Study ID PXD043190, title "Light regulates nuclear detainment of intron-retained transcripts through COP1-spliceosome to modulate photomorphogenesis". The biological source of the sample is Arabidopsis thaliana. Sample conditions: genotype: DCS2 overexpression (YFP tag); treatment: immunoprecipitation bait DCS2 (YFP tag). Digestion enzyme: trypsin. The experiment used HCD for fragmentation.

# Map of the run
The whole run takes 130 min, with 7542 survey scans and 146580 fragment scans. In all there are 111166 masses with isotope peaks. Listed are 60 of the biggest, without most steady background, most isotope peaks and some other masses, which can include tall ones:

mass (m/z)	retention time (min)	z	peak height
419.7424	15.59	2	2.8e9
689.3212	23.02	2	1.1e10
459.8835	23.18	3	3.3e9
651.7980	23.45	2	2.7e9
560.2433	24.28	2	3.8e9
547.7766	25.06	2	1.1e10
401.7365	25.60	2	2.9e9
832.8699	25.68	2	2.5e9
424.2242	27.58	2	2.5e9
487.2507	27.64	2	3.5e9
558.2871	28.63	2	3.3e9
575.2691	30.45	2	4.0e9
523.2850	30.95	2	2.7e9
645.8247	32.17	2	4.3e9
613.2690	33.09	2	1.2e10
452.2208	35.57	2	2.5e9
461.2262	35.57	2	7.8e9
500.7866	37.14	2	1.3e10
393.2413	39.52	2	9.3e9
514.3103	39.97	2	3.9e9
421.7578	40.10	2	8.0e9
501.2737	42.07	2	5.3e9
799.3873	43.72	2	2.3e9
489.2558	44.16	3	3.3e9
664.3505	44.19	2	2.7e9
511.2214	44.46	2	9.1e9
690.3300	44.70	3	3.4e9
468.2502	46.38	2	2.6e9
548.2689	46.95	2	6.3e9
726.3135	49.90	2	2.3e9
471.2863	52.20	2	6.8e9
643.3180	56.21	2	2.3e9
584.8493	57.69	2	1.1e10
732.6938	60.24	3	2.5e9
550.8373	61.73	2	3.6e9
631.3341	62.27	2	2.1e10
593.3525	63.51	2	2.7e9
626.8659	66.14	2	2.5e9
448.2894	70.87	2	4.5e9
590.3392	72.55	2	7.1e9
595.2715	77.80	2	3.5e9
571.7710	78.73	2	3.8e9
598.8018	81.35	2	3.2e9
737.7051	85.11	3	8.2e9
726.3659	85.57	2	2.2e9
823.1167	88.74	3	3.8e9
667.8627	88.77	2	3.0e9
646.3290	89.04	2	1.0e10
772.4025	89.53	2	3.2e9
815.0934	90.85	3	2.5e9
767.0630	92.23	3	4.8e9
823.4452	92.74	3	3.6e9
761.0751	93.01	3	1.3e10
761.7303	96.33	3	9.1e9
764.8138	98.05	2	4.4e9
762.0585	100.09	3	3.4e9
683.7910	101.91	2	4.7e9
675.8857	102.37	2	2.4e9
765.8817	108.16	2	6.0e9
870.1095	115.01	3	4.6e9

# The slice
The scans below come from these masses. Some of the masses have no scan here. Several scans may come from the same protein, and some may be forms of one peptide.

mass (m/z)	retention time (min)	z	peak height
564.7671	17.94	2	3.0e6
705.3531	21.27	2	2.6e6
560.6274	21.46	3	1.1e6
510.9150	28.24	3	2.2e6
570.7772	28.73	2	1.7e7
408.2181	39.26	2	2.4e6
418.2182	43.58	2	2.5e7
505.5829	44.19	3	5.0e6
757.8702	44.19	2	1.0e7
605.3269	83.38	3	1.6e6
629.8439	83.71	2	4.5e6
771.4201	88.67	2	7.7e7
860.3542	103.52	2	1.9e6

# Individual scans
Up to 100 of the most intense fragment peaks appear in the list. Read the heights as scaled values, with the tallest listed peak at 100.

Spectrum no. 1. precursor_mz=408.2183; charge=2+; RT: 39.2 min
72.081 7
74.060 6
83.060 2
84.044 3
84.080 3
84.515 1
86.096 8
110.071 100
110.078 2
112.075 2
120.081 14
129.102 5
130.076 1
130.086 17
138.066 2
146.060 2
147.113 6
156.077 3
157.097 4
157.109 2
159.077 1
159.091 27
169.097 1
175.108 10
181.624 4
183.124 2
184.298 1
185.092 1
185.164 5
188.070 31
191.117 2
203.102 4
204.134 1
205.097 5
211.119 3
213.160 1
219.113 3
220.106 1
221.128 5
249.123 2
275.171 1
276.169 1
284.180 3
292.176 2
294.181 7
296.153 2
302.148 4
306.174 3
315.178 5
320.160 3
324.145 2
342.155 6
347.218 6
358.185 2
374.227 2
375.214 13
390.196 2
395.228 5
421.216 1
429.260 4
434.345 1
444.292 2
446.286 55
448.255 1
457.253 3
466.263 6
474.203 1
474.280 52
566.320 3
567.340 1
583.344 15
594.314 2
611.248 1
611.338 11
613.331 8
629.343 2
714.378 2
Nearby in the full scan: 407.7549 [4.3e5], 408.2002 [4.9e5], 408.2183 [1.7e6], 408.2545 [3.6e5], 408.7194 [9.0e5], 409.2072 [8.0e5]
Best match: TTFATFK - 99%
Labelled peaks: 74.060: a1+, 84.080: Imm-K-NH3, 120.081: Imm-F, 129.102: y1-H2O+, 130.086: y1-NH3+, 147.113: y1+, 175.108: a2+, 185.092: b2-H2O+, 203.102: b2+, 276.169: y2-H2O+, 294.181: y2+, 395.228: y3+, 448.255: y4-H2O+, 466.263: y4+, 613.331: y5+, 714.378: y6+

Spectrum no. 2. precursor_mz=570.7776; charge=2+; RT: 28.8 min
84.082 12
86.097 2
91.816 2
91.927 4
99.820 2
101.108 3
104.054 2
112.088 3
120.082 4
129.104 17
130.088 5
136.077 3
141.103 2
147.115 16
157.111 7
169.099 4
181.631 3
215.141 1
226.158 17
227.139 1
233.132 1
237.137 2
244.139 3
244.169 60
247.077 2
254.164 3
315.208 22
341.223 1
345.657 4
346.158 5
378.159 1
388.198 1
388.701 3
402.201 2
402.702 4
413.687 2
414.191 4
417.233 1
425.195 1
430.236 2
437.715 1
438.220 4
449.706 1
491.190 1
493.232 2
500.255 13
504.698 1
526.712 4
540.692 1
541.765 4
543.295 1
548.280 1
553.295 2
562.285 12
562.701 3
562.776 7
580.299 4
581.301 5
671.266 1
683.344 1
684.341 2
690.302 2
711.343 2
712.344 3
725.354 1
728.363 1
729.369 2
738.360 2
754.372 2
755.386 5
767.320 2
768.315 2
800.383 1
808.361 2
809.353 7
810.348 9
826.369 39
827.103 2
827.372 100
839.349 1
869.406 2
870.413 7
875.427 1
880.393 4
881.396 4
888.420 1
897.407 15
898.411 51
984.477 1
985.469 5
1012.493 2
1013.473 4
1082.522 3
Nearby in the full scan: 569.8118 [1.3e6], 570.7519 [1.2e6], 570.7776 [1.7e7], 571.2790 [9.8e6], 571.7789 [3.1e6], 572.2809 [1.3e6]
Best match: RPYYMDAPK - 99%
Labelled peaks: 84.082: Imm-K-NH3, 101.108: Imm-K, 104.054: Imm-M, 112.088: Imm-R-NH3, 129.104: y1-H2O+, 130.088: y1-NH3+, 136.077: Imm-Y, 147.115: y1+, 226.158: y2-H2O+, 227.139: y2-NH3+, 237.137: b2-NH3+, 244.169: y2+, 254.164: b2+, 315.208: y3+, 413.687: b6++, 417.233: b3+, 430.236: y4+, 562.285: b4-H2O+, 580.299: b4+, 683.344: a5+, 711.343: b5+, 808.361: b6-H2O+, 826.369: b6+, 869.406: y7-H2O+, 897.407: b7+

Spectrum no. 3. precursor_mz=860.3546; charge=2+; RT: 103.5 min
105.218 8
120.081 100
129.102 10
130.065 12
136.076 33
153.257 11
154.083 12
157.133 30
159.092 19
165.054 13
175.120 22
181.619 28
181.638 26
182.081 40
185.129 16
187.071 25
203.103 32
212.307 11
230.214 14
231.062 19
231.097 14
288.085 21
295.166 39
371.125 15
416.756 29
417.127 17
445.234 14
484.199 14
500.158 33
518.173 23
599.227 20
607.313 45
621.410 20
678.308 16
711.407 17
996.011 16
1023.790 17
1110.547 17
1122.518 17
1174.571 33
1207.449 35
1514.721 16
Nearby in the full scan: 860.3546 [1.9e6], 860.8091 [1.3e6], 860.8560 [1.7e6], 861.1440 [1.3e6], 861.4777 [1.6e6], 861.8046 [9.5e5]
Best match: DDGETVGMESEGFAIY - 90%
Labelled peaks: 120.081: Imm-F, 136.076: Imm-Y, 182.081: y1+, 231.062: b2+, 288.085: b3+, 295.166: y2+, 417.127: b4+, 500.158: b5-H2O+, 518.173: b5+, 599.227: b6-H2O+, 1207.449: b12+

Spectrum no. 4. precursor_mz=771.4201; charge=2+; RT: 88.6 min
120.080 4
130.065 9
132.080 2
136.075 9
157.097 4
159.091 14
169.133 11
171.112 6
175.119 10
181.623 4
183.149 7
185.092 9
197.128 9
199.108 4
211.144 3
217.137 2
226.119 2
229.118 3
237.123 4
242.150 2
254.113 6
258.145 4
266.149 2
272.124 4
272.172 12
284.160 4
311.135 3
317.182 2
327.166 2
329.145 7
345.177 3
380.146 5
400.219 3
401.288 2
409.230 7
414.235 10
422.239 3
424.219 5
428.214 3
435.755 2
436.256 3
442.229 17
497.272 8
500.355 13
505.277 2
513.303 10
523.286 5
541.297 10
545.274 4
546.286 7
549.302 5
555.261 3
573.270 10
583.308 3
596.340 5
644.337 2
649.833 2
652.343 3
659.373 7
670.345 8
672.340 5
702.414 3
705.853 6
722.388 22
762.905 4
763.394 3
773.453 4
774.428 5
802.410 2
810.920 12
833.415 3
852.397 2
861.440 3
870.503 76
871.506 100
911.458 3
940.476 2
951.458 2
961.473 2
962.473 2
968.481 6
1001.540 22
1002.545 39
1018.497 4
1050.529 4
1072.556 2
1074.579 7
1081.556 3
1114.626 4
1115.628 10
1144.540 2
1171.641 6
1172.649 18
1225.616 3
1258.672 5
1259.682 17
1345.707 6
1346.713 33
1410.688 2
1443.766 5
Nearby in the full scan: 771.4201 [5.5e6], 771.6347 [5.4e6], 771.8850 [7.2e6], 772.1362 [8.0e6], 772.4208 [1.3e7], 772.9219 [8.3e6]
Best match: VPSSGLMPASDVLIR - 99%
Labelled peaks: 169.133: a2+, 175.119: y1+, 197.128: b2+, 254.113: internal PSS-H2O, 258.145: internal SGL, 266.149: b3-H2O+, 272.124: internal PSS, 284.160: b3+, 329.145: internal PSSG, 345.177: internal SSGL, 400.219: a5+, 401.288: y3+, 428.214: b5+, 435.755: y8++, 442.229: internal PSSGL, 500.355: y4+, 513.303: a6+, 523.286: b6-H2O+, 541.297: b6+, 549.302: y10-NH3++, 573.270: internal PSSGLM, 583.308: internal PASDVL, 672.340: b7+, 702.414: y6+, 762.905: prec-NH3++, 773.453: y7+, 870.503: y8+, 1001.540: y9+, 1114.626: y10+, 1171.641: y11+, 1258.672: y12+, 1345.707: y13+

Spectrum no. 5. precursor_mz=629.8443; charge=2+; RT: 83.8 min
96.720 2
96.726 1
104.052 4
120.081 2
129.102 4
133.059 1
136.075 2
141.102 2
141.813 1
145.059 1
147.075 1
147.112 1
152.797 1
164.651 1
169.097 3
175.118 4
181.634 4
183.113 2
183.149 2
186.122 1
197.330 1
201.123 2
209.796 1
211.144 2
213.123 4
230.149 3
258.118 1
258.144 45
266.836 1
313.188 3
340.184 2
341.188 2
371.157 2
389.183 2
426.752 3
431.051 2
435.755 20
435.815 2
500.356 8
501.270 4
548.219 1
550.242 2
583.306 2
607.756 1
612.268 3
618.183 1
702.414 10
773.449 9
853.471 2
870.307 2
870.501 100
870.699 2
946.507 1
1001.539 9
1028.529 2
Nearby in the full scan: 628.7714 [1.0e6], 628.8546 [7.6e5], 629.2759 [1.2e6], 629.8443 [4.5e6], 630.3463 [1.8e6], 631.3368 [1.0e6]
Against scan 4, the neutral mass is about 283.15 Da lighter. Recurring here: scan 4's y1+, y4+, y6+, y7+, y8+, y8++ and y9+. Moved by the same mass: scan 4's b5+ to 145.059 (b2+ here), b6+ to 258.144 (b3+ here), b7+ to 389.183 (b4+ here).
Best match: SGLMPASDVLIR - 99%
Labelled peaks: 104.052: Imm-M, 141.102: internal PA-CO, 145.059: b2+, 169.097: internal PA, 175.118: y1+, 230.149: a3+, 258.144: b3+, 371.157: internal PASD, 389.183: b4+, 426.752: y8-H2O++, 435.755: y8++, 500.356: y4+, 501.270: y9++, 583.306: internal PASDVL, 702.414: y6+, 773.449: y7+, 853.471: y8-NH3+, 870.501: y8+, 1001.539: y9+

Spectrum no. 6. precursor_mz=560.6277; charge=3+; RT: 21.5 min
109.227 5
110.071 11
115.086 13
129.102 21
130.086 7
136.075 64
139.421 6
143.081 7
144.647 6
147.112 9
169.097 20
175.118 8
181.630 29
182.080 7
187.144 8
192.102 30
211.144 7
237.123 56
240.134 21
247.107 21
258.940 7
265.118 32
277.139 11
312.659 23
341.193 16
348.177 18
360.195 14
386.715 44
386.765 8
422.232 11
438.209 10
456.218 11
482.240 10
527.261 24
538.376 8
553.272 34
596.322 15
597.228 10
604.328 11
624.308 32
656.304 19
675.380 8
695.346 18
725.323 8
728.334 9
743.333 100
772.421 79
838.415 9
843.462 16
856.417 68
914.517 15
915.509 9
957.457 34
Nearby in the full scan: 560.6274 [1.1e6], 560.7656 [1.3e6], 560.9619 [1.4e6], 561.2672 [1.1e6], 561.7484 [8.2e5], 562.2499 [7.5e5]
Best match: AAAPAAGGGAAAAPAAEEKK - 90%
Labelled peaks: 115.086: a2+, 129.102: y1-H2O+, 130.086: y1-NH3+, 143.081: b2+, 147.112: y1+, 240.134: internal AAP, 386.715: y7++, 422.232: y8++, 604.328: y5+, 624.308: b9+, 695.346: b10+, 772.421: y7+, 843.462: y8+

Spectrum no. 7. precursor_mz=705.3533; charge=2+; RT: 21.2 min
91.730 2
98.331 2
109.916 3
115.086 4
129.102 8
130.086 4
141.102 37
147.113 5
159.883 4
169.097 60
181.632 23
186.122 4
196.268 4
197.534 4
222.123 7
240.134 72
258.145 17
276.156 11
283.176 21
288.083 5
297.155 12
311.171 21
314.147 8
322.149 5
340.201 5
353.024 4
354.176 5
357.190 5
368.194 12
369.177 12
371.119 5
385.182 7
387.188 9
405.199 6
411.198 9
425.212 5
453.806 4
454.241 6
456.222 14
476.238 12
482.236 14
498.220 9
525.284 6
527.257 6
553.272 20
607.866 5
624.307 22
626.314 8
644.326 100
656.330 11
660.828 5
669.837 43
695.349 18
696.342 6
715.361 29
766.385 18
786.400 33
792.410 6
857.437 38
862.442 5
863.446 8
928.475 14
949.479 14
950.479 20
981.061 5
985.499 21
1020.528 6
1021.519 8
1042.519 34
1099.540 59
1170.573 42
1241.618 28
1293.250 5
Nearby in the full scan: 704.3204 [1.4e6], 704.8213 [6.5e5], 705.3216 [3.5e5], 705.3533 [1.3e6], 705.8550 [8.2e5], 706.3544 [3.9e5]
Best match: APAAGGGAAAAPAAEEK - 99%
Labelled peaks: 129.102: y1-H2O+, 130.086: y1-NH3+, 141.102: a2+, 147.113: y1+, 169.097: b2+, 222.123: b3-H2O+, 240.134: b3+, 258.145: y2-H2O+, 276.156: y2+, 283.176: a4+, 297.155: internal PAAG, 311.171: b4+, 354.176: internal PAAGG, 368.194: b5+, 369.177: internal PAAE, 387.188: y3-H2O+, 405.199: y3+, 411.198: internal PAAGGG, 425.212: b6+, 454.241: a7+, 456.222: y10-NH3++, 476.238: y4+, 482.236: b7+, 498.220: internal PAAEE, 553.272: b8+, 624.307: b9+, 626.314: y6-H2O+, 644.326: y6+, 660.828: y16-H2O++, 669.837: y16++, 695.349: b10+, 696.342: prec-H2O++, 715.361: y7+, 766.385: b11+, 786.400: y8+, 857.437: y9+, 863.446: b12+, 928.475: y10+, 985.499: y11+, 1042.519: y12+, 1099.540: y13+, 1170.573: y14+, 1241.618: y15+

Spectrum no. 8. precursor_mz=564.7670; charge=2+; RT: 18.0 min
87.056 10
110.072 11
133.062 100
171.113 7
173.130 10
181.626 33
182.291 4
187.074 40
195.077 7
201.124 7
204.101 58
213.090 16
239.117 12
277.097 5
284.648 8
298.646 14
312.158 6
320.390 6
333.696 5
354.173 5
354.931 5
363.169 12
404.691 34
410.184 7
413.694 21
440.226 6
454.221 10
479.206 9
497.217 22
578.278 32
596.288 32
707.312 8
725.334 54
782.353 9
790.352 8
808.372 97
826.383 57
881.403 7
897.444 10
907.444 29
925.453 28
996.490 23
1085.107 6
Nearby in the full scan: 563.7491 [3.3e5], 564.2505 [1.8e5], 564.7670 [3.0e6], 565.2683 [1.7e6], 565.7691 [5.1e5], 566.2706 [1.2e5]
Best match: HTGNSVETVAN - 99%
Labelled peaks: 87.056: Imm-N, 110.072: Imm-H, 133.062: y1+, 173.130: internal TV-CO, 187.074: y2-NH3+, 201.124: internal TV, 204.101: y2+, 239.117: b2+, 298.646: b6++, 363.169: b7++, 404.691: b8-H2O++, 410.184: b4+, 413.694: b8++, 454.221: b9-H2O++, 479.206: b5-H2O+, 497.217: b5+, 578.278: b6-H2O+, 596.288: b6+, 707.312: b7-H2O+, 725.334: b7+, 808.372: b8-H2O+, 826.383: b8+, 907.444: b9-H2O+, 925.453: b9+, 996.490: b10+

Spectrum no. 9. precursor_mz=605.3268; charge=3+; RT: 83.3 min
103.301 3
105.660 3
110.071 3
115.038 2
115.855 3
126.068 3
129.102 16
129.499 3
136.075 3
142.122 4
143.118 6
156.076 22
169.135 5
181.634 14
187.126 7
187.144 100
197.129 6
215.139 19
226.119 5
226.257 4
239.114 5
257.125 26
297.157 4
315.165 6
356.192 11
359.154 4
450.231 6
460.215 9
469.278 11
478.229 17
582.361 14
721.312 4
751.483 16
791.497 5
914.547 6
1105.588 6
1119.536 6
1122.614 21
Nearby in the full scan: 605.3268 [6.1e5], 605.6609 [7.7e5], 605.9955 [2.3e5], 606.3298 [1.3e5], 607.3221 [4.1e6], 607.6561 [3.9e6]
Best match: TLADKYPSENLLLVTH - 99%
Labelled peaks: 110.071: Imm-H, 136.075: Imm-Y, 156.076: y1+, 187.144: a2+, 197.129: b2-H2O+, 215.139: b2+, 239.114: y2-H2O+, 257.125: y2+, 315.165: internal ADK, 356.192: y3+, 469.278: y4+, 478.229: internal ADKY, 582.361: y5+, 1105.588: y10-NH3+, 1119.536: b10+, 1122.614: y10+

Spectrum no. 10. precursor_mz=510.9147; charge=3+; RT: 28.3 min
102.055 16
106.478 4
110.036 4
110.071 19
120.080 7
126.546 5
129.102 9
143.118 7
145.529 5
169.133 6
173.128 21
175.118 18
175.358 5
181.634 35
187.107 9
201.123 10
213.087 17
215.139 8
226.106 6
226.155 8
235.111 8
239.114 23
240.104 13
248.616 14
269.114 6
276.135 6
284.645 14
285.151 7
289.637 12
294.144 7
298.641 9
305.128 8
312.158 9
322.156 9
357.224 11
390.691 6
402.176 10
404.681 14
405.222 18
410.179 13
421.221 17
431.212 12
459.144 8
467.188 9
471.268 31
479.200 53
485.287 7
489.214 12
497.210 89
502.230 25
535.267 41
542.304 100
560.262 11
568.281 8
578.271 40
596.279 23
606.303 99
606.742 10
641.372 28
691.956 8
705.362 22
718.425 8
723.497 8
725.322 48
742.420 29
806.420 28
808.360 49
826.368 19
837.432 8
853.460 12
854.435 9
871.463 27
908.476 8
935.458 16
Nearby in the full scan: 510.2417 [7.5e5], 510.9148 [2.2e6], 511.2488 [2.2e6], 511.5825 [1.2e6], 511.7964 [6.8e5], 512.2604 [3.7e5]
Relative to scan 8, this peptide measures about 402.20 Da heavier. The peaks in common include scan 8's b2+, b4+, b5+, b6+, b6++, b7+ and b8+. Moved by the same mass: scan 8's y1+ to 535.267 (y4+ here), y2+ to 606.303 (y5+ here).
Best match: HTGNSVETVANVM[Oxidation]R - 99%
Labelled peaks: 102.055: Imm-E, 110.071: Imm-H, 173.128: internal TV-CO, 175.118: y1+, 187.107: internal SV, 201.123: internal TV, 239.114: b2+, 240.104: b5-H2O++, 289.637: b6-H2O++, 298.641: b6++, 305.128: y2-NH3+, 322.156: y2+, 357.224: y3-CH4SO+, 404.681: b8-H2O++, 410.179: b4+, 421.221: y3+, 471.268: y4-CH4SO+, 479.200: b5-H2O+, 497.210: b5+, 535.267: y4+, 542.304: y5-CH4SO+, 568.281: a6+, 578.271: b6-H2O+, 596.279: b6+, 606.303: y5+, 641.372: y6-CH4SO+, 725.322: b7+, 742.420: y7-CH4SO+, 806.420: y7+, 808.360: b8-H2O+, 826.368: b8+, 871.463: y8-CH4SO+, 935.458: y8+

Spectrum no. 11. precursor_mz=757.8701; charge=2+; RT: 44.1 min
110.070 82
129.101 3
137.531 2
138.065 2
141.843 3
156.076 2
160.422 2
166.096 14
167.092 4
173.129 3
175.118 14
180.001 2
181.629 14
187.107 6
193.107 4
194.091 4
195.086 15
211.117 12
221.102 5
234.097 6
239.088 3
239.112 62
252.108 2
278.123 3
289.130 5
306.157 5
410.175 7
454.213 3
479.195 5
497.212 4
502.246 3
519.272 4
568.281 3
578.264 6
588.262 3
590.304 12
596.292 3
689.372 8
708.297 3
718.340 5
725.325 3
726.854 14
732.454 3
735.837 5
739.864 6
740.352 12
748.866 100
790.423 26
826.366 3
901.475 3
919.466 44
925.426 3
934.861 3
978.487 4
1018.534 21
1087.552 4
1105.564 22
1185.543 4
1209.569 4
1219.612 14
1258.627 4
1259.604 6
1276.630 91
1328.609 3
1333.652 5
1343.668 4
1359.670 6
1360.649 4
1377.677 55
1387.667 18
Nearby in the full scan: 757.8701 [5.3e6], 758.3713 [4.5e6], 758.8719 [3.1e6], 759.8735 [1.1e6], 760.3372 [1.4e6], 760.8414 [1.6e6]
Against scan 10, the neutral mass is about 16.00 Da lighter. Shared peaks include that scan's b2+, b4+, b5+, b7+, b8+ and y1+. Moved by the same mass: that scan's y2+ to 306.157, y4+ to 519.272, y5+ to 590.304, y7+ to 790.423, y8+ to 919.466.
Best match: HTGNSVETVANVMR - 99%
Labelled peaks: 110.070: Imm-H, 175.118: y1+, 187.107: internal SV, 211.117: a2+, 221.102: b2-H2O+, 239.112: b2+, 278.123: b3-H2O+, 289.130: y2-NH3+, 306.157: y2+, 410.175: b4+, 454.213: b9-H2O++, 479.195: b5-H2O+, 497.212: b5+, 502.246: y4-NH3+, 519.272: y4+, 578.264: b6-H2O+, 590.304: y5+, 596.292: b12-H2O++, 689.372: y6+, 708.297: b7-NH3+, 725.325: b7+, 748.866: prec-H2O++, 790.423: y7+, 826.366: b8+, 919.466: y8+, 925.426: b9+, 1018.534: y9+, 1087.552: y10-H2O+, 1105.564: y10+, 1209.569: b12+, 1219.612: y11+, 1258.627: y12-H2O+, 1259.604: y12-NH3+, 1276.630: y12+, 1359.670: y13-H2O+, 1360.649: y13-NH3+, 1377.677: y13+

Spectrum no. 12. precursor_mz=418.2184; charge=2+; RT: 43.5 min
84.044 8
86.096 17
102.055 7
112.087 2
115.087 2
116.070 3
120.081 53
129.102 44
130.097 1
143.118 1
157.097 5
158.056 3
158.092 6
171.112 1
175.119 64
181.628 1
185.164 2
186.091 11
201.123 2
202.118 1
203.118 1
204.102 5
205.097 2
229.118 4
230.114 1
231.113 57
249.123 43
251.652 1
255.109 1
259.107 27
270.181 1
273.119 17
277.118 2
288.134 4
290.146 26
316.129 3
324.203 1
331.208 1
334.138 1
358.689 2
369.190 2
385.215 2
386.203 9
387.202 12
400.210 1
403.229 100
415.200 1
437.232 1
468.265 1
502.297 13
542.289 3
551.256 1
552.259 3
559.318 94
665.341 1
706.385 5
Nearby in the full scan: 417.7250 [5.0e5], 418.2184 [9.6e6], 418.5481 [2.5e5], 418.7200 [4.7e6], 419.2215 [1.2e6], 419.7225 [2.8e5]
Best match: EFGVIDR - 99%
Labelled peaks: 84.044: Imm-E-H2O, 86.096: Imm-L/I, 102.055: a1+, 112.087: Imm-R-NH3, 120.081: Imm-F, 129.102: internal GV-CO, 157.097: internal GV, 158.092: y1-NH3+, 175.119: y1+, 201.123: internal ID-CO, 205.097: internal FG, 229.118: internal ID, 249.123: a2+, 251.652: y4++, 259.107: b2-H2O+, 270.181: internal GVI, 273.119: y2-NH3+, 277.118: b2+, 290.146: y2+, 316.129: b3-H2O+, 334.138: b3+, 385.215: y3-H2O+, 386.203: y3-NH3+, 403.229: y3+, 415.200: b4-H2O+, 502.297: y4+, 542.289: y5-NH3+, 559.318: y5+, 706.385: y6+

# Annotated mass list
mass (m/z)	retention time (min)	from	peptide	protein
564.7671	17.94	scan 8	HTGNSVETVAN	CLPR3
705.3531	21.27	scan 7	APAAGGGAAAAPAAEEK	RPP1A
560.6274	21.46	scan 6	AAAPAAGGGAAAAPAAEEKK	RPP1A
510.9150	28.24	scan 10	HTGNSVETVANVM[Oxidation]R	CLPR3
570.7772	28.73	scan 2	RPYYMDAPK	CLPR3
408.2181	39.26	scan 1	TTFATFK	Phosphoglycerate mutase family protein (F4JBU0)
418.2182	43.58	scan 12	EFGVIDR	CLPR3
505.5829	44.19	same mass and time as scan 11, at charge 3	HTGNSVETVANVMR	CLPR3
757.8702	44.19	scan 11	HTGNSVETVANVMR	CLPR3
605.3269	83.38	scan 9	TLADKYPSENLLLVTH	Phosphoglycerate mutase family protein (F4JBU0)
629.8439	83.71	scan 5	SGLMPASDVLIR	CLPR3
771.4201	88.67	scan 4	VPSSGLMPASDVLIR	CLPR3
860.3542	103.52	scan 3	DDGETVGMESEGFAIY	CLPR3

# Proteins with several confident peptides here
- Scans 1 and 9: 2 peptides of Phosphoglycerate mutase family protein (At3g60440, F4JBU0). These scans cover residues 209-224 and 230-236 of its 291 residues.
- Scans 2, 3, 4, 5, 8, 10, 11 and 12: 7 peptides of ATP-dependent Clp protease proteolytic subunit-related protein 3, chloroplastic (CLPR3, Q8L770). These scans cover residues 174-189, 238-252, 270-292 and 295-301 of its 330 residues.
- Scans 6 and 7: 2 peptides of Large ribosomal subunit protein P1w (RPP1A, Q8LCW9). These scans cover residues 75-94 of its 112 residues.